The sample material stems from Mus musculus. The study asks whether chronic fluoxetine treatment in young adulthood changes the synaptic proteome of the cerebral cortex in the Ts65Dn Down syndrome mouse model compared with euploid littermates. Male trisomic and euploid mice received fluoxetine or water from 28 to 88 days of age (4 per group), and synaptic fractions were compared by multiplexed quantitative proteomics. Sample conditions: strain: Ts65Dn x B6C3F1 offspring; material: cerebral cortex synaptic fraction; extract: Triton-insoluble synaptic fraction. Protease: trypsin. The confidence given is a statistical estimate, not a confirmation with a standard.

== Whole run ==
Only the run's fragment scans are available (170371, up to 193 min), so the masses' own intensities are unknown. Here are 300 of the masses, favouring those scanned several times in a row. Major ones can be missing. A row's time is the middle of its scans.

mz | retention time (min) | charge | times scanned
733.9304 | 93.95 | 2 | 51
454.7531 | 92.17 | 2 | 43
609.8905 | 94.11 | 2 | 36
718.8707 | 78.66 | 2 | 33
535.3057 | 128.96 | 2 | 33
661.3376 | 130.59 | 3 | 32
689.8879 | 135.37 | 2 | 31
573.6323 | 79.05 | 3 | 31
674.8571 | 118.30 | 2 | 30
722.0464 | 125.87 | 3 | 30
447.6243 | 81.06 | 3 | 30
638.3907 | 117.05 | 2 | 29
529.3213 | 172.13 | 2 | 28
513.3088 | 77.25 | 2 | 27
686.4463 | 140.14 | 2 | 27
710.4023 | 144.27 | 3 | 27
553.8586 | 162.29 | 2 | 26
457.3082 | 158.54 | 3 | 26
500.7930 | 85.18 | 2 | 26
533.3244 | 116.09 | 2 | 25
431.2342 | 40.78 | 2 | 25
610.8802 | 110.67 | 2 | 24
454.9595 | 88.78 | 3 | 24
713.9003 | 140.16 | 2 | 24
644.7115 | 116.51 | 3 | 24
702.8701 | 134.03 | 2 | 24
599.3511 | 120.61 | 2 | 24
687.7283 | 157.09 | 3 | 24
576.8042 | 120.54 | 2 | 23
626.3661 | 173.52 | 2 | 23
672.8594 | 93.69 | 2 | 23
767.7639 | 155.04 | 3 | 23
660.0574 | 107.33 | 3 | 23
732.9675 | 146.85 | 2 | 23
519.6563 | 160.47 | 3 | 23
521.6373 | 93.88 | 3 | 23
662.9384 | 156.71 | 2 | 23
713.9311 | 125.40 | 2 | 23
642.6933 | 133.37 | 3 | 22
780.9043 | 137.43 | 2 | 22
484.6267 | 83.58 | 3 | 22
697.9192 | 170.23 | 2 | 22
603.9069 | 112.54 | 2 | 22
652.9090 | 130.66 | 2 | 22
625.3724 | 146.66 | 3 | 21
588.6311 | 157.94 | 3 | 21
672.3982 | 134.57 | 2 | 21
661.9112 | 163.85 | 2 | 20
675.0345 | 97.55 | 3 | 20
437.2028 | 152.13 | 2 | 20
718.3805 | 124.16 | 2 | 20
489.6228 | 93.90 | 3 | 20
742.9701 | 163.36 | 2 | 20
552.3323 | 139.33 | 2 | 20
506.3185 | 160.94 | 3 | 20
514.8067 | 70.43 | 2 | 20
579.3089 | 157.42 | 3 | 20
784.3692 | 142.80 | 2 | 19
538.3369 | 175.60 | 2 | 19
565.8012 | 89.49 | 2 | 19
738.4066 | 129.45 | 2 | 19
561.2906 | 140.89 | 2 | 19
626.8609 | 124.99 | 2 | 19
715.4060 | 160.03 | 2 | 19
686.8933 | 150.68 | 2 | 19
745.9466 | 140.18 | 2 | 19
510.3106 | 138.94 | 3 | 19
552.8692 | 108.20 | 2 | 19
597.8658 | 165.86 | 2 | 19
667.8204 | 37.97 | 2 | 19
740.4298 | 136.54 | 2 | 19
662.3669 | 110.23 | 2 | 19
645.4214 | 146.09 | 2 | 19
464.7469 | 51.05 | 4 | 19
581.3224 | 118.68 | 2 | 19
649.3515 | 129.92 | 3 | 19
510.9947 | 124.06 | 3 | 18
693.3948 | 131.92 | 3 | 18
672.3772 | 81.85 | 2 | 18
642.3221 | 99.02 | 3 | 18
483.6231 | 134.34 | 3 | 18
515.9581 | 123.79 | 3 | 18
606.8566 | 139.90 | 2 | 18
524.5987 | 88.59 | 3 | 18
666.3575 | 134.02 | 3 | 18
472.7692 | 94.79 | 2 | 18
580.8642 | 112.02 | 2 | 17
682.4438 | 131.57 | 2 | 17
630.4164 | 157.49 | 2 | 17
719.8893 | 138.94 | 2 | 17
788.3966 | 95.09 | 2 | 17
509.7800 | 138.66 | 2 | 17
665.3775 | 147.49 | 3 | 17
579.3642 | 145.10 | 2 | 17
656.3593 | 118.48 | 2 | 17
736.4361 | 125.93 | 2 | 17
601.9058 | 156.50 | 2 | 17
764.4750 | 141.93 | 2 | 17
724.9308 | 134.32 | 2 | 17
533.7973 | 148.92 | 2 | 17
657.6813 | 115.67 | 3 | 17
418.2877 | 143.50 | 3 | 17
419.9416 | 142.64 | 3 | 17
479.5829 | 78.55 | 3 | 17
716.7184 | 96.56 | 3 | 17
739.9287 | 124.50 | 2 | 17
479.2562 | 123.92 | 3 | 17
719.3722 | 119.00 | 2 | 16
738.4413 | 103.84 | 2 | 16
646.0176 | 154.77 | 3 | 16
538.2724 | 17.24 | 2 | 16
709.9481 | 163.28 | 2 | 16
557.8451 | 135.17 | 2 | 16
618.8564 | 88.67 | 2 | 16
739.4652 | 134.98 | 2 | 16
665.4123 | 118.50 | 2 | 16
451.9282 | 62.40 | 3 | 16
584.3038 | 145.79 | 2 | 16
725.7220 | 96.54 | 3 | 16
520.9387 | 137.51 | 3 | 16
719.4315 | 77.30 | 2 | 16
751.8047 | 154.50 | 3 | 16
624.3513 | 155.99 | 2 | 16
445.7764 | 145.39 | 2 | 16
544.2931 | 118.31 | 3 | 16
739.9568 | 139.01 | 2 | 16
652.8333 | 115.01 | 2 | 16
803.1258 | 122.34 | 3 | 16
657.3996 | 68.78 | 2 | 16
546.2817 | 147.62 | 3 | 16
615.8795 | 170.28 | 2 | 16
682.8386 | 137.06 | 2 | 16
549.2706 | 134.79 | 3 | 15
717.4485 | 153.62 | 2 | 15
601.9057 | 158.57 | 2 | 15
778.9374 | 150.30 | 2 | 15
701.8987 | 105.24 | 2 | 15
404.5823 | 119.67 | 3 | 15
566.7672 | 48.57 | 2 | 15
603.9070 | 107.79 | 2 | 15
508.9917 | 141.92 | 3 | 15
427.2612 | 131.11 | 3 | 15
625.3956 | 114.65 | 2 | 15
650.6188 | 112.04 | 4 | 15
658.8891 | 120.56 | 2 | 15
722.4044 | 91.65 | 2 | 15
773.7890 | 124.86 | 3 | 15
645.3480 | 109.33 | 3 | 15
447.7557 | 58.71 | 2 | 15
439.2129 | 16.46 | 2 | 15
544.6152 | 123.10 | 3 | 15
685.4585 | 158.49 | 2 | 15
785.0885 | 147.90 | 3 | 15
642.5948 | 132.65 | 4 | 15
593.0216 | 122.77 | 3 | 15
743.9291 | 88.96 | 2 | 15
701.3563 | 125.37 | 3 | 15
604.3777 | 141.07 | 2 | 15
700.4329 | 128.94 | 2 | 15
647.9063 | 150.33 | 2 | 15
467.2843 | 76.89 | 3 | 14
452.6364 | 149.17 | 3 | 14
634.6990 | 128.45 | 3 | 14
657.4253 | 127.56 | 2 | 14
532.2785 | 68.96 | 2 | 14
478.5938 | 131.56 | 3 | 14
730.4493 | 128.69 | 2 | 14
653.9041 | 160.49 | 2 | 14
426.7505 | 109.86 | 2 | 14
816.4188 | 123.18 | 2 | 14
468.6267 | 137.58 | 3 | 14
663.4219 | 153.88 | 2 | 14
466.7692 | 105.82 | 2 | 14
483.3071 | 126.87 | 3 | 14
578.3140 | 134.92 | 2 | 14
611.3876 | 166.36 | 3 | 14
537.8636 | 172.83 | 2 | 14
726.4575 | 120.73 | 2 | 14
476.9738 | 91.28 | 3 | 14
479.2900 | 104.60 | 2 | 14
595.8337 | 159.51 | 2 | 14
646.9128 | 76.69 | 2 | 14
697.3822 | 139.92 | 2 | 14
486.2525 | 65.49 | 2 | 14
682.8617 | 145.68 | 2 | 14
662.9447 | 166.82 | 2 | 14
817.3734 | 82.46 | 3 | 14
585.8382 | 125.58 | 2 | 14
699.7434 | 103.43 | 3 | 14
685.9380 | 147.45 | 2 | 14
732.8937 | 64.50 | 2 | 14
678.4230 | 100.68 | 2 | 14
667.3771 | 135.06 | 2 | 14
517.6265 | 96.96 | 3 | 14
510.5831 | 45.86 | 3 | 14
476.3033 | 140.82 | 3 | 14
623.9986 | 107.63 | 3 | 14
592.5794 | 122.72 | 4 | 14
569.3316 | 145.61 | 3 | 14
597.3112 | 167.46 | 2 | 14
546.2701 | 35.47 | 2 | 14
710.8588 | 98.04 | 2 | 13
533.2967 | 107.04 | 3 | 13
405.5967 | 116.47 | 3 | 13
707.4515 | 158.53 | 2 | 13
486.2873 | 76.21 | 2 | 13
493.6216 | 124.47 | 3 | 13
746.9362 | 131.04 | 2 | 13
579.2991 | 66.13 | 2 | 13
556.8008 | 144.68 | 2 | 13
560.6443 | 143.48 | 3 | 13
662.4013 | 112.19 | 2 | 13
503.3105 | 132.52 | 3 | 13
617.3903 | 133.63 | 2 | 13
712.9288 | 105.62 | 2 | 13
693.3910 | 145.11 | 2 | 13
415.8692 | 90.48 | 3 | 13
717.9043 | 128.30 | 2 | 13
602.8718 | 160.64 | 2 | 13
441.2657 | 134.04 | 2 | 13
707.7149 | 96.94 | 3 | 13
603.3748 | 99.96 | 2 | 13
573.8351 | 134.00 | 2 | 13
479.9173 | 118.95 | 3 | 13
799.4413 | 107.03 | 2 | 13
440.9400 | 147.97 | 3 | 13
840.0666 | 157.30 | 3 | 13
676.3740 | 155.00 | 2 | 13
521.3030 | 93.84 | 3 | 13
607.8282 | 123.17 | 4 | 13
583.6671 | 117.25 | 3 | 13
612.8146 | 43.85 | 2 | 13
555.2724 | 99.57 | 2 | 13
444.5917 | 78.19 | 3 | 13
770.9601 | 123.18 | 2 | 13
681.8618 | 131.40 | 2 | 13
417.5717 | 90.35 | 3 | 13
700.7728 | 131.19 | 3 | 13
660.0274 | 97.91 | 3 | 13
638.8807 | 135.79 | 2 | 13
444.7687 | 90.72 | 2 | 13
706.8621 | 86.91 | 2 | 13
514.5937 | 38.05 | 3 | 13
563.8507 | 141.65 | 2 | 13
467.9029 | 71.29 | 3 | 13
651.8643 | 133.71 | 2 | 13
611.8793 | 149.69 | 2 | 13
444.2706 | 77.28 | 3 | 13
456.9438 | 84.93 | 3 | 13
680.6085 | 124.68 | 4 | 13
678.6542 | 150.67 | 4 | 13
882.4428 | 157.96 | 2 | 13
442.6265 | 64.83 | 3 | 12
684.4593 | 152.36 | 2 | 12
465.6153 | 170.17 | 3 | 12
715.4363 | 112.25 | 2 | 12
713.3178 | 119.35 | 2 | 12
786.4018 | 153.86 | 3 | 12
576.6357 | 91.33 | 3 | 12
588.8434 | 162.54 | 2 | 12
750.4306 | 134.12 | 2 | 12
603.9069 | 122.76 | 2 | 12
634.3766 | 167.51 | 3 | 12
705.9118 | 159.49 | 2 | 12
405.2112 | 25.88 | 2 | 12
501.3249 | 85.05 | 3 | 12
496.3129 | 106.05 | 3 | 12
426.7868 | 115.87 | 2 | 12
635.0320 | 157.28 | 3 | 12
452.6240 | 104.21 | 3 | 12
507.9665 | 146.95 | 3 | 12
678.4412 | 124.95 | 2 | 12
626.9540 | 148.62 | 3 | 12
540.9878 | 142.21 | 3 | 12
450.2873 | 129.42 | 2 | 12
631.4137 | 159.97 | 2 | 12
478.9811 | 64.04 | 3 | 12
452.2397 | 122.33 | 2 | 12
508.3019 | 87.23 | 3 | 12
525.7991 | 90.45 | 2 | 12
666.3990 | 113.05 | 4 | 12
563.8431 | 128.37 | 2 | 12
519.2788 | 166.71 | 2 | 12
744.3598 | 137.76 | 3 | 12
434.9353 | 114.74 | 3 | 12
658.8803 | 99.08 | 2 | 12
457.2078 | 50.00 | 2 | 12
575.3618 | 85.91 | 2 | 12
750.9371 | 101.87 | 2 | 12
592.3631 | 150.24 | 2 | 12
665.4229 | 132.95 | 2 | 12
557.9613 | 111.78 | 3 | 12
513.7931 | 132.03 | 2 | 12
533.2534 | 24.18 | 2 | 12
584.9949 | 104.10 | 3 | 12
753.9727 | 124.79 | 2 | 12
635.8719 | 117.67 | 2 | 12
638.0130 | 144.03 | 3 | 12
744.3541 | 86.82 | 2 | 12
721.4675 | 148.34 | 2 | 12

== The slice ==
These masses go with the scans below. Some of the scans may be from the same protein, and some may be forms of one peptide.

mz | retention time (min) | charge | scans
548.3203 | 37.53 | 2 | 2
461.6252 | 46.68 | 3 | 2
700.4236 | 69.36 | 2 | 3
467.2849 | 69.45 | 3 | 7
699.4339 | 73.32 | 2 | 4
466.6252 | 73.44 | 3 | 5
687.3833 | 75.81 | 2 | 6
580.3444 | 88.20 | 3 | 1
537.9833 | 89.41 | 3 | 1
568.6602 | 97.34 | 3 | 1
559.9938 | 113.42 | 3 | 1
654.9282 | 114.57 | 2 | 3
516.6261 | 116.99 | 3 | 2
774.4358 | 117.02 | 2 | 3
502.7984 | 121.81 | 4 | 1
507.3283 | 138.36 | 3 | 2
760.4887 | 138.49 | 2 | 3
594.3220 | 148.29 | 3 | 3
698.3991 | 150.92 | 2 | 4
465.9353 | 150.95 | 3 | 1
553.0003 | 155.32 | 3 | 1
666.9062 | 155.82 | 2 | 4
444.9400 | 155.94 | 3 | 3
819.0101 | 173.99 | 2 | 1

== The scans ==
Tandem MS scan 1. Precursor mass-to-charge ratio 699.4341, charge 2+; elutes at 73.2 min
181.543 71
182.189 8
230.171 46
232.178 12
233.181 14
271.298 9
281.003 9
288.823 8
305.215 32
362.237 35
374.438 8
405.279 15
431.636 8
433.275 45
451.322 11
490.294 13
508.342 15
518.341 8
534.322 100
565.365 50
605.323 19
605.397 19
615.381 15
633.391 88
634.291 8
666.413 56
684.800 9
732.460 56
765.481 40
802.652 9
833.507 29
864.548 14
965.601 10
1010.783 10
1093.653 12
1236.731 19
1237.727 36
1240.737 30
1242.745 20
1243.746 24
Putative IDs:
* [+304.2071]-GATVVTGGK[+304.2071] | 0.99
Source protein: Succinate-semialdehyde dehydrogenase, mitochondrial (Aldh5a1, Q8BWF0)
Fragment ions:
181.543 71 none
182.189 8 none
230.171 46 none
232.178 12 none
233.181 14 none
271.298 9 none
281.003 9 none
288.823 8 none
305.215 32 cleaved tag
362.237 35 b1
374.438 8 none
405.279 15 a2
431.636 8 none
433.275 45 b2
451.322 11 y1
490.294 13 none
508.342 15 y2
518.341 8 none
534.322 100 b3
565.365 50 y3
605.323 19 none
605.397 19 a4
615.381 15 b4-H2O
633.391 88 b4
634.291 8 none
666.413 56 y4
684.800 9 none
732.460 56 b5
765.481 40 y5
802.652 9 none
833.507 29 b6
864.548 14 y6
965.601 10 y7
1010.783 10 none
1093.653 12 none
1236.731 19 none
1237.727 36 none
1240.737 30 none
1242.745 20 none
1243.746 24 none

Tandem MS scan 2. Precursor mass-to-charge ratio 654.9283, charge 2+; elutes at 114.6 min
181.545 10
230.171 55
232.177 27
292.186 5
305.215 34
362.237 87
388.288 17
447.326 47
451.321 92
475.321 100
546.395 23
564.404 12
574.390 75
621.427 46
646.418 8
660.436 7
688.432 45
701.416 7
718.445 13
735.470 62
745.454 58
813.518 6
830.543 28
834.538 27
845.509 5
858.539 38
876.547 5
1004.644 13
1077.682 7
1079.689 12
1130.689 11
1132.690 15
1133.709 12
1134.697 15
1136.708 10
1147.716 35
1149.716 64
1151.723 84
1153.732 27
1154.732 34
Putative IDs:
* [+304.2071]-GLVNGLK[+304.2071] | 0.99
Source protein: Microtubule-associated protein 1A (Map1a, Q9QYR6)
Fragment ions:
181.545 10 none
230.171 55 none
232.177 27 none
292.186 5 none
305.215 34 cleaved tag
362.237 87 b1
388.288 17 none
447.326 47 a2
451.321 92 y1
475.321 100 b2
546.395 23 a3
564.404 12 y2
574.390 75 b3
621.427 46 y3
646.418 8 precursor-NH3^2
660.436 7 a4
688.432 45 b4
701.416 7 none
718.445 13 y4-NH3
735.470 62 y4
745.454 58 b5
813.518 6 none
830.543 28 a6
834.538 27 y5
845.509 5 none
858.539 38 b6
876.547 5 none
1004.644 13 none
1077.682 7 none
1079.689 12 none
1130.689 11 none
1132.690 15 none
1133.709 12 none
1134.697 15 none
1136.708 10 none
1147.716 35 none
1149.716 64 none
1151.723 84 none
1153.732 27 none
1154.732 34 none

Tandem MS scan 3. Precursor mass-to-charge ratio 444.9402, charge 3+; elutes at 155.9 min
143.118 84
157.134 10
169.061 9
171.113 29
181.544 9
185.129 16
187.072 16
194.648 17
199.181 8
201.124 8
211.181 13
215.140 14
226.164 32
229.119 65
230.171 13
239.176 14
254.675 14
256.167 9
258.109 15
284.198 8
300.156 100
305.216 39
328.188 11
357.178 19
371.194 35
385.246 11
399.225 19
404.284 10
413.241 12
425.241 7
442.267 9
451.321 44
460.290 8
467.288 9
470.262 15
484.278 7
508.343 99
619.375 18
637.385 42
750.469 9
Putative IDs:
* AVLDALLEGK[+304.2071] | 0.99
Source protein: Microtubule-associated protein 1A (Map1a, Q9QYR6) (or a close relative)
Fragment ions:
143.118 84 a2
157.134 10 internal AL-CO
169.061 9 none
171.113 29 b2
181.544 9 none
185.129 16 internal AL
187.072 16 internal DA
194.648 17 none
199.181 8 none
201.124 8 internal LD-CO
211.181 13 none
215.140 14 none
226.164 32 y1^2
229.119 65 internal LD
230.171 13 none
239.176 14 none
254.675 14 y2^2
256.167 9 none
258.109 15 none
284.198 8 b3
300.156 100 internal LDA
305.216 39 cleaved tag
328.188 11 internal VLD
357.178 19 none
371.194 35 none
385.246 11 none
399.225 19 b4
404.284 10 none
413.241 12 internal LDAL
425.241 7 none
442.267 9 a5
451.321 44 y1
460.290 8 none
467.288 9 none
470.262 15 b5
484.278 7 none
508.343 99 y2
619.375 18 y3-H2O
637.385 42 y3
750.469 9 y4

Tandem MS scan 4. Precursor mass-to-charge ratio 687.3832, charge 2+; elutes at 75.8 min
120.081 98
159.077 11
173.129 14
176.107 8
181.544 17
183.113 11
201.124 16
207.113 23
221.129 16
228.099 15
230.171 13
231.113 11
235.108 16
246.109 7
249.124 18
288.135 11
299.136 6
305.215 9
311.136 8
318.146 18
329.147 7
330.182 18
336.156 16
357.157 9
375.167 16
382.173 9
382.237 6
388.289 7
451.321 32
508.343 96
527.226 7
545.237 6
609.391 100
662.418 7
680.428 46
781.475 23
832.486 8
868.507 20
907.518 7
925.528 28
Putative IDs:
* ISFTGSTATGK[+304.2071] | 0.99
Source protein: Succinate-semialdehyde dehydrogenase, mitochondrial (Aldh5a1, Q8BWF0)
Fragment ions:
120.081 98 Imm-F
159.077 11 internal TG
173.129 14 a2
176.107 8 none
181.544 17 none
183.113 11 b2-H2O
201.124 16 b2
207.113 23 internal SF-CO
221.129 16 internal FT-CO
228.099 15 internal TGS-H2O
230.171 13 none
231.113 11 internal FT-H2O
235.108 16 internal SF
246.109 7 internal TGS
249.124 18 internal FT
288.135 11 none
299.136 6 none
305.215 9 cleaved tag
311.136 8 none
318.146 18 internal SFT-H2O
329.147 7 none
330.182 18 b3-H2O
336.156 16 internal SFT
357.157 9 none
375.167 16 none
382.173 9 none
382.237 6 y5-H2O^2
388.289 7 none
451.321 32 y1
508.343 96 y2
527.226 7 none
545.237 6 none
609.391 100 y3
662.418 7 y4-H2O
680.428 46 y4
781.475 23 y5
832.486 8 none
868.507 20 y6
907.518 7 y7-H2O
925.528 28 y7

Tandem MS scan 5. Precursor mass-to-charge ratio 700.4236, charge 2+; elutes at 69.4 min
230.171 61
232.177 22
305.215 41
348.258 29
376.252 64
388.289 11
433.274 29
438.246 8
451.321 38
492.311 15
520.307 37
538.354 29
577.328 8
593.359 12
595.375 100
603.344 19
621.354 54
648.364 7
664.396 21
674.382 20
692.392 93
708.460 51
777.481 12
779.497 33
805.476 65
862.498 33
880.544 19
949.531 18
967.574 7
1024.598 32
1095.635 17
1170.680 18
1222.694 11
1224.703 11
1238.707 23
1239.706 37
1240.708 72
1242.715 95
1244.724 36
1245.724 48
Putative IDs:
* [+304.2071]-AGSTALGSK[+304.2071] | 0.99
Source protein: Microtubule-associated protein 1A (Map1a, Q9QYR6)
Fragment ions:
230.171 61 none
232.177 22 none
305.215 41 cleaved tag
348.258 29 a1
376.252 64 b1
388.289 11 none
433.274 29 b2
438.246 8 none
451.321 38 y1
492.311 15 a3
520.307 37 b3
538.354 29 y2
577.328 8 none
593.359 12 a4
595.375 100 y3
603.344 19 b4-H2O
621.354 54 b4
648.364 7 none
664.396 21 a5
674.382 20 b5-H2O
692.392 93 b5
708.460 51 y4
777.481 12 a6
779.497 33 y5
805.476 65 b6
862.498 33 b7
880.544 19 y6
949.531 18 b8
967.574 7 y7
1024.598 32 y8
1095.635 17 none
1170.680 18 none
1222.694 11 none
1224.703 11 none
1238.707 23 none
1239.706 37 none
1240.708 72 none
1242.715 95 none
1244.724 36 none
1245.724 48 none

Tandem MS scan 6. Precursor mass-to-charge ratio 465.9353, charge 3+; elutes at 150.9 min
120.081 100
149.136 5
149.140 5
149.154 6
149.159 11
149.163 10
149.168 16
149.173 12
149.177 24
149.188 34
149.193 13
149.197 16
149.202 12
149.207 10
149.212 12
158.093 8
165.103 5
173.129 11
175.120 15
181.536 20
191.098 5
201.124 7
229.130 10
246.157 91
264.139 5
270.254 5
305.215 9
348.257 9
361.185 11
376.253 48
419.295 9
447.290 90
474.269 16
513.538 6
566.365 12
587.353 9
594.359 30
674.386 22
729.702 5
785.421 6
Putative IDs:
* [+304.2071]-AAFQSLLDAR | 0.99
Source protein: COMM domain-containing protein 3 (Commd3, Q63829)
Fragment ions:
120.081 100 Imm-F
149.136 5 none
149.140 5 none
149.154 6 none
149.159 11 none
149.163 10 none
149.168 16 none
149.173 12 none
149.177 24 none
149.188 34 none
149.193 13 none
149.197 16 none
149.202 12 none
149.207 10 none
149.212 12 none
158.093 8 y1-NH3
165.103 5 none
173.129 11 internal SL-CO
175.120 15 y1
181.536 20 none
191.098 5 none
201.124 7 internal SL
229.130 10 y2-NH3
246.157 91 y2
264.139 5 none
270.254 5 none
305.215 9 cleaved tag
348.257 9 a1
361.185 11 y3
376.253 48 b1
419.295 9 a2
447.290 90 b2
474.269 16 y4
513.538 6 none
566.365 12 a3
587.353 9 y5
594.359 30 b3
674.386 22 y6
729.702 5 none
785.421 6 y7-NH3

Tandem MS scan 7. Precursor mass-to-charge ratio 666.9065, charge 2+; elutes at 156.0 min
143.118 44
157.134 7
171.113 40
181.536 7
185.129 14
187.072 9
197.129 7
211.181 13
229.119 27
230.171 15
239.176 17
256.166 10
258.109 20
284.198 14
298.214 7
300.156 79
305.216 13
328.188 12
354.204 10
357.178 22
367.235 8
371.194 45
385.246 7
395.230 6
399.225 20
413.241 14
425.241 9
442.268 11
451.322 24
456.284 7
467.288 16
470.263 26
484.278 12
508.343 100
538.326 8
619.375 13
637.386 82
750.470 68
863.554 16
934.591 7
Same neutral mass as scan 3, in a different charge state and at about the same time. Shared peaks include that scan's b2, b3, b4, b5, y1, y2, y3 and y4.
Putative IDs:
* AVLDALLEGK[+304.2071] | 0.99
Source protein: Microtubule-associated protein 1A (Map1a, Q9QYR6) (or a close relative)
Fragment ions:
143.118 44 a2
157.134 7 internal AL-CO
171.113 40 b2
181.536 7 none
185.129 14 internal AL
187.072 9 internal DA
197.129 7 none
211.181 13 none
229.119 27 internal LD
230.171 15 none
239.176 17 none
256.166 10 none
258.109 20 none
284.198 14 b3
298.214 7 internal ALL
300.156 79 internal LDA
305.216 13 cleaved tag
328.188 12 internal VLD
354.204 10 none
357.178 22 none
367.235 8 none
371.194 45 none
385.246 7 none
395.230 6 none
399.225 20 b4
413.241 14 internal LDAL
425.241 9 none
442.268 11 a5
451.322 24 y1
456.284 7 none
467.288 16 none
470.263 26 b5
484.278 12 none
508.343 100 y2
538.326 8 none
619.375 13 y3-H2O
637.386 82 y3
750.470 68 y4
863.554 16 y5
934.591 7 y6

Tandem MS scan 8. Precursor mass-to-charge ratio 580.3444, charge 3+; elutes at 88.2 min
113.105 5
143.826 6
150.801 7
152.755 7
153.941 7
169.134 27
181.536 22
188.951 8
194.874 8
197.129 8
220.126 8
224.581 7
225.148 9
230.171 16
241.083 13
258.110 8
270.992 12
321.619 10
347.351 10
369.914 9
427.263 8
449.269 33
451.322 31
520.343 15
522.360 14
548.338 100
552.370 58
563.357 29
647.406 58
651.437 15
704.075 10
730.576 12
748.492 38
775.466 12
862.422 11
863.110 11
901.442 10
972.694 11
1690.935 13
Putative IDs:
* [+304.2071]-GSVVQESPVTK[+304.2071] | 0.99
Source protein: Bridge-like lipid transfer protein family member 1 (Bltp1, A2AAE1)
Fragment ions:
113.105 5 none
143.826 6 none
150.801 7 none
152.755 7 none
153.941 7 none
169.134 27 internal PV-CO
181.536 22 none
188.951 8 none
194.874 8 none
197.129 8 internal PV
220.126 8 none
224.581 7 none
225.148 9 none
230.171 16 none
241.083 13 none
258.110 8 internal QE
270.992 12 none
321.619 10 none
347.351 10 none
369.914 9 none
427.263 8 none
449.269 33 b2
451.322 31 y1
520.343 15 a3
522.360 14 none
548.338 100 b3
552.370 58 y2
563.357 29 none
647.406 58 b4
651.437 15 y3
704.075 10 none
730.576 12 none
748.492 38 y4
775.466 12 b5
862.422 11 none
863.110 11 none
901.442 10 none
972.694 11 none
1690.935 13 none

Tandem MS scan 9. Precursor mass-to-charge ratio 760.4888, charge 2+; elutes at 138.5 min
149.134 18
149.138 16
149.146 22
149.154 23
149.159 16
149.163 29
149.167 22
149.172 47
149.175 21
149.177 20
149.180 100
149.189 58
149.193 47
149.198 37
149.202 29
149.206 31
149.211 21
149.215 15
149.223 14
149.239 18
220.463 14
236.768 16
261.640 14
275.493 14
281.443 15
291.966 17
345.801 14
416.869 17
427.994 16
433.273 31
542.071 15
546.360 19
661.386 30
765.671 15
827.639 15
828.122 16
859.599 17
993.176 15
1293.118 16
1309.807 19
Putative IDs:
* [+304.2071]-QIDPVVLK[+304.2071] | 0.90
Source protein: COMM domain-containing protein 3 (Commd3, Q63829)
Fragment ions:
149.134 18 none
149.138 16 none
149.146 22 none
149.154 23 none
149.159 16 none
149.163 29 none
149.167 22 none
149.172 47 none
149.175 21 none
149.177 20 none
149.180 100 none
149.189 58 none
149.193 47 none
149.198 37 none
149.202 29 none
149.206 31 none
149.211 21 none
149.215 15 none
149.223 14 none
149.239 18 none
220.463 14 none
236.768 16 none
261.640 14 none
275.493 14 none
281.443 15 none
291.966 17 none
345.801 14 none
416.869 17 none
427.994 16 none
433.273 31 b1
542.071 15 none
546.360 19 b2
661.386 30 b3
765.671 15 none
827.639 15 none
828.122 16 none
859.599 17 y5
993.176 15 none
1293.118 16 none
1309.807 19 none

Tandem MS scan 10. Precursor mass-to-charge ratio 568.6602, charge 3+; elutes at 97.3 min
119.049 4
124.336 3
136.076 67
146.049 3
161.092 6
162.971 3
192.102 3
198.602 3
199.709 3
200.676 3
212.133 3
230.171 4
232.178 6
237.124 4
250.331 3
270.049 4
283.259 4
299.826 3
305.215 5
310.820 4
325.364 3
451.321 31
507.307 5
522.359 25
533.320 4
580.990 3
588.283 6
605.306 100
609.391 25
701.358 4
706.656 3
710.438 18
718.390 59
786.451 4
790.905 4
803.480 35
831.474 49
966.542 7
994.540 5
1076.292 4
Putative IDs:
* RIYGDIIYTSAK[+304.2071] | 0.99
Source protein: Succinate-semialdehyde dehydrogenase, mitochondrial (Aldh5a1, Q8BWF0)
Fragment ions:
119.049 4 none
124.336 3 none
136.076 67 Imm-Y
146.049 3 none
161.092 6 none
162.971 3 none
192.102 3 none
198.602 3 none
199.709 3 none
200.676 3 none
212.133 3 none
230.171 4 none
232.178 6 none
237.124 4 none
250.331 3 none
270.049 4 none
283.259 4 none
299.826 3 none
305.215 5 cleaved tag
310.820 4 none
325.364 3 none
451.321 31 y1
507.307 5 none
522.359 25 y2
533.320 4 none
580.990 3 none
588.283 6 b5-NH3
605.306 100 b5
609.391 25 y3
701.358 4 b6-NH3
706.656 3 none
710.438 18 y4
718.390 59 b6
786.451 4 none
790.905 4 none
803.480 35 a7
831.474 49 b7
966.542 7 a8
994.540 5 b8
1076.292 4 none

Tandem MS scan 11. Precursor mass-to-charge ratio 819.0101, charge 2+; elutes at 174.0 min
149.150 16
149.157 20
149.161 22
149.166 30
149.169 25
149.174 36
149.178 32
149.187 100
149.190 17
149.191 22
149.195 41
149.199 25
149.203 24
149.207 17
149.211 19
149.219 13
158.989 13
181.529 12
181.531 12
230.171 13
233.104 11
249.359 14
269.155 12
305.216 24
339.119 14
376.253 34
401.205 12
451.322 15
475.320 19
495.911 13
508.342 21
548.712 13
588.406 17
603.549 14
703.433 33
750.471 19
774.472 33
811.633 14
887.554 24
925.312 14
Relative to scan 3, this peptide measures about 304.21 Da heavier. Recurring here: scan 3's y1, y2 and y4. Shifted by that mass: that scan's b2 to 475.320, b3 to 588.406, b4 to 703.433, b5 to 774.472.
Putative IDs:
* [+304.2071]-AVLDALLEGK[+304.2071] | 0.99
Source protein: Microtubule-associated protein 1A (Map1a, Q9QYR6) (or a close relative)
Fragment ions:
149.150 16 none
149.157 20 none
149.161 22 none
149.166 30 none
149.169 25 none
149.174 36 none
149.178 32 none
149.187 100 none
149.190 17 none
149.191 22 none
149.195 41 none
149.199 25 none
149.203 24 none
149.207 17 none
149.211 19 none
149.219 13 none
158.989 13 none
181.529 12 none
181.531 12 none
230.171 13 none
233.104 11 none
249.359 14 none
269.155 12 none
305.216 24 cleaved tag
339.119 14 none
376.253 34 b1
401.205 12 none
451.322 15 y1
475.320 19 b2
495.911 13 none
508.342 21 y2
548.712 13 none
588.406 17 b3
603.549 14 none
703.433 33 b4
750.471 19 y4
774.472 33 b5
811.633 14 none
887.554 24 b6
925.312 14 none

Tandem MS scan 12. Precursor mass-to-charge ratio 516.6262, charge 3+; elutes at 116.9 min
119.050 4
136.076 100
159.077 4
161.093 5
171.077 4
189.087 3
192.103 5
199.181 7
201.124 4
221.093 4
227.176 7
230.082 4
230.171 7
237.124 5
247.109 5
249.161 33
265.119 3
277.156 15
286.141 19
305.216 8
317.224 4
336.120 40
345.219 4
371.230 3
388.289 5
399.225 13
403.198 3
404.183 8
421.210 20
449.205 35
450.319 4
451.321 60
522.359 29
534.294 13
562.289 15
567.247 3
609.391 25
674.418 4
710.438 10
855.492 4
Compared with scan 10, the neutral mass is about 156.10 Da lighter. The peaks in common include scan 10's y1, y2, y3 and y4. Shifted by that mass: that scan's b5 to 449.205 (b4 here), b6 to 562.289 (b5 here).
Putative IDs:
* IYGDIIYTSAK[+304.2071] | 0.99
Source protein: Succinate-semialdehyde dehydrogenase, mitochondrial (Aldh5a1, Q8BWF0)
Fragment ions:
119.050 4 none
136.076 100 Imm-Y
159.077 4 internal SA
161.093 5 internal TS-CO
171.077 4 internal TS-H2O
189.087 3 internal TS
192.103 5 none
199.181 7 internal II-CO
201.124 4 none
221.093 4 internal YG
227.176 7 internal II
230.082 4 none
230.171 7 none
237.124 5 internal YT-CO
247.109 5 internal YT-H2O
249.161 33 a2
265.119 3 internal YT
277.156 15 b2
286.141 19 internal GDI
305.216 8 cleaved tag
317.224 4 none
336.120 40 internal YGD
345.219 4 none
371.230 3 none
388.289 5 none
399.225 13 internal GDII
403.198 3 none
404.183 8 none
421.210 20 a4
449.205 35 b4
450.319 4 none
451.321 60 y1
522.359 29 y2
534.294 13 a5
562.289 15 b5
567.247 3 none
609.391 25 y3
674.418 4 none
710.438 10 y4
855.492 4 y5-H2O

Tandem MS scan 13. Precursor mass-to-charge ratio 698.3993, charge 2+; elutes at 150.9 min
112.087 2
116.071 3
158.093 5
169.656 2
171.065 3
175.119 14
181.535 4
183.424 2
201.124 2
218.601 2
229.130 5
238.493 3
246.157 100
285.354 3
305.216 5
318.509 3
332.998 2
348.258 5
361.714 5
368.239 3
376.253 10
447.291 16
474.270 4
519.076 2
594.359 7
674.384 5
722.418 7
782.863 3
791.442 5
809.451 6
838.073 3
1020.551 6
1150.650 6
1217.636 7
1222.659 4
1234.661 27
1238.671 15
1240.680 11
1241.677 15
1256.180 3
The same neutral mass as scan 6, in a different charge state and at about the same time. The peaks in common include scan 6's b1, b2, b3, y1, y2, y4 and y6.
Putative IDs:
* [+304.2071]-AAFQSLLDAR | 0.99
Source protein: COMM domain-containing protein 3 (Commd3, Q63829)
Fragment ions:
112.087 2 Imm-R-NH3
116.071 3 none
158.093 5 y1-NH3
169.656 2 none
171.065 3 none
175.119 14 y1
181.535 4 none
183.424 2 none
201.124 2 internal SL
218.601 2 none
229.130 5 y2-NH3
238.493 3 none
246.157 100 y2
285.354 3 none
305.216 5 cleaved tag
318.509 3 none
332.998 2 none
348.258 5 a1
361.714 5 none
368.239 3 none
376.253 10 b1
447.291 16 b2
474.270 4 y4
519.076 2 none
594.359 7 b3
674.384 5 y6
722.418 7 b4
782.863 3 none
791.442 5 b5-H2O
809.451 6 b5
838.073 3 none
1020.551 6 y9
1150.650 6 b8
1217.636 7 none
1222.659 4 none
1234.661 27 none
1238.671 15 none
1240.680 11 none
1241.677 15 none
1256.180 3 none

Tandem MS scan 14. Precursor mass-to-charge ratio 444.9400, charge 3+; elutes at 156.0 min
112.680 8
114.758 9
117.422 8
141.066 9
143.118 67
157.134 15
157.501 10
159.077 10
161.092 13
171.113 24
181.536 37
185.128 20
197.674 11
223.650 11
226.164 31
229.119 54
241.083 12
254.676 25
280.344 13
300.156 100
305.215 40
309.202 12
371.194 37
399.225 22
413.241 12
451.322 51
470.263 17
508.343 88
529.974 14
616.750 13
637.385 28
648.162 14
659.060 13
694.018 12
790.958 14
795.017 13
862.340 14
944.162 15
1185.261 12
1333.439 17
The same neutral mass as scan 7, in a different charge state and at about the same time. The peaks in common include scan 7's b2, b4, b5, y1, y2 and y3.
Putative IDs:
* AVLDALLEGK[+304.2071] | 0.99
Source protein: Microtubule-associated protein 1A (Map1a, Q9QYR6) (or a close relative)
Fragment ions:
112.680 8 none
114.758 9 none
117.422 8 none
141.066 9 none
143.118 67 a2
157.134 15 none
157.501 10 none
159.077 10 none
161.092 13 none
171.113 24 b2
181.536 37 none
185.128 20 none
197.674 11 none
223.650 11 none
226.164 31 y1^2
229.119 54 none
241.083 12 none
254.676 25 y2^2
280.344 13 none
300.156 100 internal LDA
305.215 40 cleaved tag
309.202 12 none
371.194 37 none
399.225 22 b4
413.241 12 internal LDAL
451.322 51 y1
470.263 17 b5
508.343 88 y2
529.974 14 none
616.750 13 none
637.385 28 y3
648.162 14 none
659.060 13 none
694.018 12 none
790.958 14 none
795.017 13 none
862.340 14 none
944.162 15 none
1185.261 12 none
1333.439 17 none

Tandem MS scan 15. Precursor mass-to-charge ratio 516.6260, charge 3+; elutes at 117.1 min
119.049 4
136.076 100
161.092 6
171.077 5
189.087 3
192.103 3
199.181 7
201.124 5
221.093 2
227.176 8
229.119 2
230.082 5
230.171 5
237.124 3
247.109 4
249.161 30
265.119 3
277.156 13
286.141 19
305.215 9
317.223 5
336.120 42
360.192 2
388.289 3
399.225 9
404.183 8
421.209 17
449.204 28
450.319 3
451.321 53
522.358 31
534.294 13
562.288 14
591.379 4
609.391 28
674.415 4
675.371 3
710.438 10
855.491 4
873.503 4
Same precursor as scan 12 and at about the same time. Recurring here: that scan's b2, b4, b5, y1, y2, y3 and y4.
Putative IDs:
* IYGDIIYTSAK[+304.2071] | 0.99
Source protein: Succinate-semialdehyde dehydrogenase, mitochondrial (Aldh5a1, Q8BWF0)
Fragment ions:
119.049 4 none
136.076 100 Imm-Y
161.092 6 internal TS-CO
171.077 5 internal TS-H2O
189.087 3 internal TS
192.103 3 none
199.181 7 internal II-CO
201.124 5 internal DI-CO
221.093 2 internal YG
227.176 8 internal II
229.119 2 internal DI
230.082 5 none
230.171 5 none
237.124 3 internal YT-CO
247.109 4 internal YT-H2O
249.161 30 a2
265.119 3 internal YT
277.156 13 b2
286.141 19 internal GDI
305.215 9 cleaved tag
317.223 5 none
336.120 42 internal YGD
360.192 2 none
388.289 3 none
399.225 9 internal GDII
404.183 8 none
421.209 17 a4
449.204 28 b4
450.319 3 none
451.321 53 y1
522.358 31 y2
534.294 13 a5
562.288 14 b5
591.379 4 y3-H2O
609.391 28 y3
674.415 4 none
675.371 3 b6
710.438 10 y4
855.491 4 y5-H2O
873.503 4 y5

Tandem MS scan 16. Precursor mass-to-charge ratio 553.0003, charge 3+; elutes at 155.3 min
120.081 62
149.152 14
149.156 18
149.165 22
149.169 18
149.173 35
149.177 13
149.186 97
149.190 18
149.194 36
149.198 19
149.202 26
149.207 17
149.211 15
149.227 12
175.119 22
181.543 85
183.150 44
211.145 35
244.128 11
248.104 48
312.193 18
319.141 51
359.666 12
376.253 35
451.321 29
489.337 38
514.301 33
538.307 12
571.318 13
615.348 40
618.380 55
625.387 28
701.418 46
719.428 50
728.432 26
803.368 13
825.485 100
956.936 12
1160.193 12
Putative IDs:
* [+304.2071]-ALETIPITPIER | 0.99
Source protein: Bridge-like lipid transfer protein family member 1 (Bltp1, A2AAE1)
Fragment ions:
120.081 62 none
149.152 14 none
149.156 18 none
149.165 22 none
149.169 18 none
149.173 35 none
149.177 13 none
149.186 97 none
149.190 18 none
149.194 36 none
149.198 19 none
149.202 26 none
149.207 17 none
149.211 15 none
149.227 12 none
175.119 22 y1
181.543 85 none
183.150 44 none
211.145 35 none
244.128 11 none
248.104 48 none
312.193 18 internal TIP
319.141 51 none
359.666 12 none
376.253 35 b1
451.321 29 none
489.337 38 b2
514.301 33 y4
538.307 12 none
571.318 13 none
615.348 40 y5
618.380 55 b3
625.387 28 none
701.418 46 b4-H2O
719.428 50 b4
728.432 26 y6
803.368 13 none
825.485 100 y7
956.936 12 none
1160.193 12 none

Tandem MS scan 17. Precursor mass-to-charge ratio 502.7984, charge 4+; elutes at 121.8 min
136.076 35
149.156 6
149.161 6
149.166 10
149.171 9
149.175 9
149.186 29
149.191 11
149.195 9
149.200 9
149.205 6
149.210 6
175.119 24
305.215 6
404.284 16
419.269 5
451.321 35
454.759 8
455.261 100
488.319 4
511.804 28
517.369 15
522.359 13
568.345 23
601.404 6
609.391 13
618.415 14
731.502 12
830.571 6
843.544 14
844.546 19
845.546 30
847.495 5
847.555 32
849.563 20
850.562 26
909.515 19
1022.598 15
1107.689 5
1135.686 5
Compared with scan 10, the neutral mass is about 304.21 Da heavier. Recurring here: that scan's y1, y2 and y3. Shifted by that mass: scan 10's b5 to 909.515, b6 to 1022.598, b7 to 1135.686.
Putative IDs:
* [+304.2071]-RIYGDIIYTSAK[+304.2071] | 0.99
Source protein: Succinate-semialdehyde dehydrogenase, mitochondrial (Aldh5a1, Q8BWF0)
Fragment ions:
136.076 35 Imm-Y
149.156 6 none
149.161 6 none
149.166 10 none
149.171 9 none
149.175 9 none
149.186 29 none
149.191 11 none
149.195 9 none
149.200 9 none
149.205 6 none
149.210 6 none
175.119 24 none
305.215 6 cleaved tag
404.284 16 none
419.269 5 none
451.321 35 y1
454.759 8 none
455.261 100 b5^2
488.319 4 none
511.804 28 b6^2
517.369 15 none
522.359 13 y2
568.345 23 b7^2
601.404 6 none
609.391 13 y3
618.415 14 none
731.502 12 none
830.571 6 none
843.544 14 none
844.546 19 none
845.546 30 none
847.495 5 none
847.555 32 none
849.563 20 none
850.562 26 none
909.515 19 b5
1022.598 15 b6
1107.689 5 a7
1135.686 5 b7

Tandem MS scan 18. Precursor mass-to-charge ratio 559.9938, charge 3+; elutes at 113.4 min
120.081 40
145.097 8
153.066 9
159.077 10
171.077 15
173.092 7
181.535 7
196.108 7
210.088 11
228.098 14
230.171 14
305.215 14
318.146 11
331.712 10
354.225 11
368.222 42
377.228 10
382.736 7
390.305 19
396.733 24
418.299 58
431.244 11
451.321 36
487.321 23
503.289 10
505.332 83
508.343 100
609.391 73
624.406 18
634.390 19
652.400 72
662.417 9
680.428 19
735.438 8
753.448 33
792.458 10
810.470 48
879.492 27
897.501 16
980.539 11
Relative to scan 4, the neutral mass is about 304.21 Da heavier. Recurring here: that scan's y1, y2, y3 and y4. Shifted by that mass: that scan's b2 to 505.332.
Putative IDs:
* [+304.2071]-ISFTGSTATGK[+304.2071] | 0.99
Source protein: Succinate-semialdehyde dehydrogenase, mitochondrial (Aldh5a1, Q8BWF0)
Fragment ions:
120.081 40 Imm-F
145.097 8 internal TA-CO
153.066 9 none
159.077 10 internal TG
171.077 15 none
173.092 7 internal TA
181.535 7 none
196.108 7 none
210.088 11 none
228.098 14 none
230.171 14 none
305.215 14 cleaved tag
318.146 11 none
331.712 10 y4-H2O^2
354.225 11 none
368.222 42 none
377.228 10 none
382.736 7 none
390.305 19 a1
396.733 24 none
418.299 58 b1
431.244 11 none
451.321 36 y1
487.321 23 b2-H2O
503.289 10 none
505.332 83 b2
508.343 100 y2
609.391 73 y3
624.406 18 a3
634.390 19 b3-H2O
652.400 72 b3
662.417 9 y4-H2O
680.428 19 y4
735.438 8 b4-H2O
753.448 33 b4
792.458 10 b5-H2O
810.470 48 b5
879.492 27 b6-H2O
897.501 16 b6
980.539 11 b7-H2O

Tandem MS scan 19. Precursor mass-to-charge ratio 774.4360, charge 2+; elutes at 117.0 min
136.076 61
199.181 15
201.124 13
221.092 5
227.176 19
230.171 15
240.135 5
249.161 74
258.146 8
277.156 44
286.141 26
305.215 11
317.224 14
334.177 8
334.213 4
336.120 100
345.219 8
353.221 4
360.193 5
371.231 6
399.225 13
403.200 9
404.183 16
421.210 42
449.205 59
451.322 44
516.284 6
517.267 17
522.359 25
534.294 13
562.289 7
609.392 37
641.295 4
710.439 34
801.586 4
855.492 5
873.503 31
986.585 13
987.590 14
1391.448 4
Same neutral mass as scan 12, at another charge and at about the same time. The peaks in common include that scan's b2, b4, b5, y1, y2, y3 and y4.
Putative IDs:
* IYGDIIYTSAK[+304.2071] | 0.99
Source protein: Succinate-semialdehyde dehydrogenase, mitochondrial (Aldh5a1, Q8BWF0)
Fragment ions:
136.076 61 Imm-Y
199.181 15 internal II-CO
201.124 13 none
221.092 5 internal YG
227.176 19 internal II
230.171 15 none
240.135 5 none
249.161 74 a2
258.146 8 none
277.156 44 b2
286.141 26 internal GDI
305.215 11 cleaved tag
317.224 14 none
334.177 8 b3
334.213 4 none
336.120 100 internal YGD
345.219 8 none
353.221 4 none
360.193 5 none
371.231 6 none
399.225 13 internal GDII
403.200 9 none
404.183 16 none
421.210 42 a4
449.205 59 b4
451.322 44 y1
516.284 6 none
517.267 17 none
522.359 25 y2
534.294 13 a5
562.289 7 b5
609.392 37 y3
641.295 4 none
710.439 34 y4
801.586 4 none
855.492 5 y5-H2O
873.503 31 y5
986.585 13 y6
987.590 14 y6 iso1
1391.448 4 none

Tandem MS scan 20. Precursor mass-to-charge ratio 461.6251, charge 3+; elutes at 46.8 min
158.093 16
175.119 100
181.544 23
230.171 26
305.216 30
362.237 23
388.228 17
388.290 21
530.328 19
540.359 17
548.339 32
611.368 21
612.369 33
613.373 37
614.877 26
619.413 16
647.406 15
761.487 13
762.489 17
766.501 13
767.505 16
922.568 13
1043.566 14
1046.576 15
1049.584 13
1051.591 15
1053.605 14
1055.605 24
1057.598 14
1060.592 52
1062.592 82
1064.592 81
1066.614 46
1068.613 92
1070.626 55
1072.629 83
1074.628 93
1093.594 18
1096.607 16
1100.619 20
Putative IDs:
* [+304.2071]-GVSVK[+304.2071]ER | 0.99
Source protein: Succinate-semialdehyde dehydrogenase, mitochondrial (Aldh5a1, Q8BWF0)
Fragment ions:
158.093 16 y1-NH3
175.119 100 y1
181.544 23 none
230.171 26 none
305.216 30 cleaved tag
362.237 23 b1
388.228 17 none
388.290 21 none
530.328 19 b3-H2O
540.359 17 b5^2
548.339 32 b3
611.368 21 none
612.369 33 none
613.373 37 none
614.877 26 none
619.413 16 a4
647.406 15 b4
761.487 13 none
762.489 17 none
766.501 13 none
767.505 16 none
922.568 13 y5
1043.566 14 none
1046.576 15 none
1049.584 13 none
1051.591 15 none
1053.605 14 none
1055.605 24 none
1057.598 14 none
1060.592 52 none
1062.592 82 none
1064.592 81 none
1066.614 46 none
1068.613 92 none
1070.626 55 none
1072.629 83 none
1074.628 93 none
1093.594 18 none
1096.607 16 none
1100.619 20 none

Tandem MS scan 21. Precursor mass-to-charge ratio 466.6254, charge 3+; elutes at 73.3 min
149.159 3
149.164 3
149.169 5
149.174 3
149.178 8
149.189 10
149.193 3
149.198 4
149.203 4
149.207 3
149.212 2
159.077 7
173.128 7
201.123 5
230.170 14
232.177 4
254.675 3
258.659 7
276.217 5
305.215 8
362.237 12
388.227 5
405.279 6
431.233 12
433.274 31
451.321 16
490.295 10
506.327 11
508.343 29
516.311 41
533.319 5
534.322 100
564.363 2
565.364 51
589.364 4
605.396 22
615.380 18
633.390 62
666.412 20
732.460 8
The same neutral mass as scan 1, at another charge and at about the same time. Shared peaks include scan 1's b2, b3, b4, b5, y1, y2, y3 and y4.
Putative IDs:
* [+304.2071]-GATVVTGGK[+304.2071] | 0.99
Source protein: Succinate-semialdehyde dehydrogenase, mitochondrial (Aldh5a1, Q8BWF0)
Fragment ions:
149.159 3 none
149.164 3 none
149.169 5 none
149.174 3 none
149.178 8 none
149.189 10 none
149.193 3 none
149.198 4 none
149.203 4 none
149.207 3 none
149.212 2 none
159.077 7 internal TG
173.128 7 internal TV-CO
201.123 5 internal TV
230.170 14 none
232.177 4 none
254.675 3 y2^2
258.659 7 none
276.217 5 none
305.215 8 cleaved tag
362.237 12 b1
388.227 5 none
405.279 6 a2
431.233 12 none
433.274 31 b2
451.321 16 y1
490.295 10 none
506.327 11 a3
508.343 29 y2
516.311 41 b3-H2O
533.319 5 none
534.322 100 b3
564.363 2 none
565.364 51 y3
589.364 4 none
605.396 22 a4
615.380 18 b4-H2O
633.390 62 b4
666.412 20 y4
732.460 8 b5

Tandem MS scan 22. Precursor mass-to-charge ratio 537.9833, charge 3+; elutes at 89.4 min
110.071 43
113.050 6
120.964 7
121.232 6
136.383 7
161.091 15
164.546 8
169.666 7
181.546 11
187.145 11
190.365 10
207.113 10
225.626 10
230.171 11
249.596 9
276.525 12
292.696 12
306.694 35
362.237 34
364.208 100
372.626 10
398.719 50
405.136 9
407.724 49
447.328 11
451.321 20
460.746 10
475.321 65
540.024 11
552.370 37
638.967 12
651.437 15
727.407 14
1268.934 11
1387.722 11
Putative IDs:
* [+304.2071]-GIHDSFVTK[+304.2071] | 0.99
Source protein: Succinate-semialdehyde dehydrogenase, mitochondrial (Aldh5a1, Q8BWF0)
Fragment ions:
110.071 43 Imm-H
113.050 6 none
120.964 7 none
121.232 6 none
136.383 7 none
161.091 15 none
164.546 8 none
169.666 7 none
181.546 11 none
187.145 11 none
190.365 10 none
207.113 10 none
225.626 10 none
230.171 11 none
249.596 9 none
276.525 12 none
292.696 12 none
306.694 35 b3^2
362.237 34 b1
364.208 100 b4^2
372.626 10 none
398.719 50 b5-H2O^2
405.136 9 none
407.724 49 b5^2
447.328 11 a2
451.321 20 y1
460.746 10 none
475.321 65 b2
540.024 11 none
552.370 37 y2
638.967 12 none
651.437 15 y3
727.407 14 b4
1268.934 11 none
1387.722 11 none

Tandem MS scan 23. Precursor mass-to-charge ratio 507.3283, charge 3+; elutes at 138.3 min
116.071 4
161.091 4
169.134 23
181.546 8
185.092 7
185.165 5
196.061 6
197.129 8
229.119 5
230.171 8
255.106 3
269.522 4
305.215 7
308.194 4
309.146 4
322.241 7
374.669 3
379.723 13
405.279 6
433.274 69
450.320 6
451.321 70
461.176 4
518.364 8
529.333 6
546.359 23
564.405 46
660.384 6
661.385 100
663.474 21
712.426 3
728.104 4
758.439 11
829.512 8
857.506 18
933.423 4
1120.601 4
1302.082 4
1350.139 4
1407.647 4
The same neutral mass as scan 9, at another charge and at about the same time. Recurring here: scan 9's b1, b2 and b3.
Putative IDs:
* [+304.2071]-QIDPVVLK[+304.2071] | 0.99
Source protein: COMM domain-containing protein 3 (Commd3, Q63829)
Fragment ions:
116.071 4 none
161.091 4 none
169.134 23 internal PV-CO
181.546 8 none
185.092 7 none
185.165 5 none
196.061 6 none
197.129 8 internal PV
229.119 5 internal ID
230.171 8 none
255.106 3 none
269.522 4 none
305.215 7 cleaved tag
308.194 4 none
309.146 4 none
322.241 7 none
374.669 3 none
379.723 13 none
405.279 6 a1
433.274 69 b1
450.320 6 none
451.321 70 y1
461.176 4 none
518.364 8 a2
529.333 6 b2-NH3
546.359 23 b2
564.405 46 y2
660.384 6 none
661.385 100 b3
663.474 21 y3
712.426 3 none
728.104 4 none
758.439 11 b4
829.512 8 a5
857.506 18 b5
933.423 4 none
1120.601 4 none
1302.082 4 none
1350.139 4 none
1407.647 4 none

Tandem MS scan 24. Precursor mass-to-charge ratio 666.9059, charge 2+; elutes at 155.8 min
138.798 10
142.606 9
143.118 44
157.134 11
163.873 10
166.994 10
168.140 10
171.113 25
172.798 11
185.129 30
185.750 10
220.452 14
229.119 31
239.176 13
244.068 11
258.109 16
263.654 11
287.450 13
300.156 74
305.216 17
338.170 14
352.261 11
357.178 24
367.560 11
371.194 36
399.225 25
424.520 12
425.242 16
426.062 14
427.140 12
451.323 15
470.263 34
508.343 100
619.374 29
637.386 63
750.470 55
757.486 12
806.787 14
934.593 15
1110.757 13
The same neutral mass as scan 14, at another charge and at about the same time. Recurring here: scan 14's b2, b4, b5, y1, y2 and y3.
Putative IDs:
* AVLDALLEGK[+304.2071] | 0.99
Source protein: Microtubule-associated protein 1A (Map1a, Q9QYR6) (or a close relative)
Fragment ions:
138.798 10 none
142.606 9 none
143.118 44 a2
157.134 11 internal AL-CO
163.873 10 none
166.994 10 none
168.140 10 none
171.113 25 b2
172.798 11 none
185.129 30 internal AL
185.750 10 none
220.452 14 none
229.119 31 internal LD
239.176 13 none
244.068 11 none
258.109 16 none
263.654 11 none
287.450 13 none
300.156 74 internal LDA
305.216 17 cleaved tag
338.170 14 none
352.261 11 none
357.178 24 none
367.560 11 none
371.194 36 none
399.225 25 b4
424.520 12 none
425.242 16 none
426.062 14 none
427.140 12 none
451.323 15 y1
470.263 34 b5
508.343 100 y2
619.374 29 y3-H2O
637.386 63 y3
750.470 55 y4
757.486 12 none
806.787 14 none
934.593 15 y6
1110.757 13 none

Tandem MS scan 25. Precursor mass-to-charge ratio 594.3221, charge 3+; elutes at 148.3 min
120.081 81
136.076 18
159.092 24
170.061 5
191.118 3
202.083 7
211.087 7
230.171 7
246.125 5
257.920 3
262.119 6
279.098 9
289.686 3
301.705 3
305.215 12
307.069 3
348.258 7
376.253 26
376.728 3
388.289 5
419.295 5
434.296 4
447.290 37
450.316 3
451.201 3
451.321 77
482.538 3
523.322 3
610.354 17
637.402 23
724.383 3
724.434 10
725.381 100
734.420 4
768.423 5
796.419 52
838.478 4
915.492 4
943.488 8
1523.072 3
Putative IDs:
* [+304.2071]-AAYDAFNSWK[+304.2071] | 0.99
Source protein: Succinate-semialdehyde dehydrogenase, mitochondrial (Aldh5a1, Q8BWF0)
Fragment ions:
120.081 81 Imm-F
136.076 18 Imm-Y
159.092 24 Imm-W
170.061 5 none
191.118 3 none
202.083 7 internal NS
211.087 7 none
230.171 7 none
246.125 5 none
257.920 3 none
262.119 6 internal FN
279.098 9 internal YD
289.686 3 none
301.705 3 none
305.215 12 cleaved tag
307.069 3 none
348.258 7 a1
376.253 26 b1
376.728 3 none
388.289 5 none
419.295 5 a2
434.296 4 y1-NH3
447.290 37 b2
450.316 3 none
451.201 3 none
451.321 77 y1
482.538 3 none
523.322 3 none
610.354 17 b3
637.402 23 y2
724.383 3 none
724.434 10 y3
725.381 100 b4
734.420 4 none
768.423 5 a5
796.419 52 b5
838.478 4 y4
915.492 4 a6
943.488 8 b6
1523.072 3 none

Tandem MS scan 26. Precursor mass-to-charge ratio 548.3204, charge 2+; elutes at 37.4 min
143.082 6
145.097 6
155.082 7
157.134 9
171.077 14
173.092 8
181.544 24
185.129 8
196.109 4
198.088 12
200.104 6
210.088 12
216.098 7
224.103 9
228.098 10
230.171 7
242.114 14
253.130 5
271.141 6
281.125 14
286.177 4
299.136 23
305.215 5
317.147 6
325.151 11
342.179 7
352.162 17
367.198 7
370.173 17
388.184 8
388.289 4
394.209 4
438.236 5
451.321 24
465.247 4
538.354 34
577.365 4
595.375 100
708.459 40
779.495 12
Compared with scan 5, the neutral mass is about 304.21 Da lighter. The peaks in common include scan 5's y1, y2, y3, y4 and y5. Shifted by that mass: scan 5's b3 to 216.098, b4 to 317.147, b5 to 388.184.
Putative IDs:
* AGSTALGSK[+304.2071] | 0.99
Source protein: Microtubule-associated protein 1A (Map1a, Q9QYR6)
Fragment ions:
143.082 6 none
145.097 6 internal TA-CO
155.082 7 internal TA-H2O
157.134 9 internal AL-CO
171.077 14 none
173.092 8 internal TA
181.544 24 none
185.129 8 internal AL
196.109 4 none
198.088 12 b3-H2O
200.104 6 none
210.088 12 none
216.098 7 b3
224.103 9 none
228.098 10 none
230.171 7 none
242.114 14 none
253.130 5 none
271.141 6 none
281.125 14 none
286.177 4 internal TAL
299.136 23 b4-H2O
305.215 5 cleaved tag
317.147 6 b4
325.151 11 none
342.179 7 none
352.162 17 none
367.198 7 none
370.173 17 b5-H2O
388.184 8 b5
388.289 4 none
394.209 4 none
438.236 5 none
451.321 24 y1
465.247 4 none
538.354 34 y2
577.365 4 y3-H2O
595.375 100 y3
708.459 40 y4
779.495 12 y5

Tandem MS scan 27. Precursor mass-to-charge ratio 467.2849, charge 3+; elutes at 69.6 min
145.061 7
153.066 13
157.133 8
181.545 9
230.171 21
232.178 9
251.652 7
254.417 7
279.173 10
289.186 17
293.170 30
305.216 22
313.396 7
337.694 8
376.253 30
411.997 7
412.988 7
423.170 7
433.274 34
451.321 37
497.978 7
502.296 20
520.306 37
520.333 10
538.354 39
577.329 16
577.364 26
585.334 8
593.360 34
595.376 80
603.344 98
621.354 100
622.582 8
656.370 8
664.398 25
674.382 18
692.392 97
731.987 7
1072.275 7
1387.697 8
The same neutral mass as scan 5, in a different charge state and at about the same time. Shared peaks include scan 5's b1, b2, b3, b4, b5, y1, y2 and y3.
Putative IDs:
* [+304.2071]-AGSTALGSK[+304.2071] | 0.99
Source protein: Microtubule-associated protein 1A (Map1a, Q9QYR6)
Fragment ions:
145.061 7 internal GS
153.066 13 none
157.133 8 none
181.545 9 none
230.171 21 none
232.178 9 none
251.652 7 none
254.417 7 none
279.173 10 none
289.186 17 y3-H2O^2
293.170 30 none
305.216 22 cleaved tag
313.396 7 none
337.694 8 none
376.253 30 b1
411.997 7 none
412.988 7 none
423.170 7 none
433.274 34 b2
451.321 37 y1
497.978 7 none
502.296 20 b3-H2O
520.306 37 b3
520.333 10 none
538.354 39 y2
577.329 16 none
577.364 26 y3-H2O
585.334 8 none
593.360 34 a4
595.376 80 y3
603.344 98 b4-H2O
621.354 100 b4
622.582 8 none
656.370 8 none
664.398 25 a5
674.382 18 b5-H2O
692.392 97 b5
731.987 7 none
1072.275 7 none
1387.697 8 none

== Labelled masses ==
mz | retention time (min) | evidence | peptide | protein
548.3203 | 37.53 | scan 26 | AGSTALGSK[+304.2071] | Map1a
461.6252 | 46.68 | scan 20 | [+304.2071]-GVSVK[+304.2071]ER | Aldh5a1
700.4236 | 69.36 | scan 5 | [+304.2071]-AGSTALGSK[+304.2071] | Map1a
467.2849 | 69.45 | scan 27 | [+304.2071]-AGSTALGSK[+304.2071] | Map1a
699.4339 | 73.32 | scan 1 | [+304.2071]-GATVVTGGK[+304.2071] | Aldh5a1
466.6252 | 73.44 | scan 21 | [+304.2071]-GATVVTGGK[+304.2071] | Aldh5a1
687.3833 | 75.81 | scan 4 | ISFTGSTATGK[+304.2071] | Aldh5a1
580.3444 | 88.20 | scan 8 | [+304.2071]-GSVVQESPVTK[+304.2071] | Bltp1
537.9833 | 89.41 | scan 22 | [+304.2071]-GIHDSFVTK[+304.2071] | Aldh5a1
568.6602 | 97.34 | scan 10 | RIYGDIIYTSAK[+304.2071] | Aldh5a1
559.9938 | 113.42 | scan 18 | [+304.2071]-ISFTGSTATGK[+304.2071] | Aldh5a1
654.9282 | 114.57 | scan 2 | [+304.2071]-GLVNGLK[+304.2071] | Map1a
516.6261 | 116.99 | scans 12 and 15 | IYGDIIYTSAK[+304.2071] | Aldh5a1
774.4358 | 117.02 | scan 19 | IYGDIIYTSAK[+304.2071] | Aldh5a1
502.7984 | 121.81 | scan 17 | [+304.2071]-RIYGDIIYTSAK[+304.2071] | Aldh5a1
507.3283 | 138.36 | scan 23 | [+304.2071]-QIDPVVLK[+304.2071] | Commd3
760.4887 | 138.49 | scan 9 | [+304.2071]-QIDPVVLK[+304.2071] | Commd3
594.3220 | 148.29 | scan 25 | [+304.2071]-AAYDAFNSWK[+304.2071] | Aldh5a1
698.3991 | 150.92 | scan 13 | [+304.2071]-AAFQSLLDAR | Commd3
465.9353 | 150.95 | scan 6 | [+304.2071]-AAFQSLLDAR | Commd3
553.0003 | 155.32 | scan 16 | [+304.2071]-ALETIPITPIER | Bltp1
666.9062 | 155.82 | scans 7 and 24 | AVLDALLEGK[+304.2071] | Map1a (or a close relative)
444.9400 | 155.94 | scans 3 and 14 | AVLDALLEGK[+304.2071] | Map1a (or a close relative)
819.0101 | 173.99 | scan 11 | [+304.2071]-AVLDALLEGK[+304.2071] | Map1a (or a close relative)

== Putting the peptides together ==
- Scans 1, 4, 10, 12, 15, 17, 18, 19, 20, 21, 22 and 25: 7 peptides of Succinate-semialdehyde dehydrogenase, mitochondrial (Aldh5a1, Q8BWF0). These scans cover residues 92-108, 161-172, 268-278, 339-347 and 391-399 of its 523 residues.
- Scans 2, 3, 5, 7, 11, 14, 24, 26 and 27: 3 peptides of Microtubule-associated protein 1A (Map1a, Q9QYR6). These scans cover residues 2642-2657 and 2708-2717 of its 2776 residues. 1 of the peptides could also come from a close relative.
- Scans 6, 9, 13 and 23: 2 peptides of COMM domain-containing protein 3 (Commd3, Q63829). These scans cover residues 31-40 and 53-60 of its 195 residues.
- Scans 8 and 16: 2 peptides of Bridge-like lipid transfer protein family member 1 (Bltp1, A2AAE1). These scans cover residues 2362-2372 and 3989-4000 of its 5005 residues.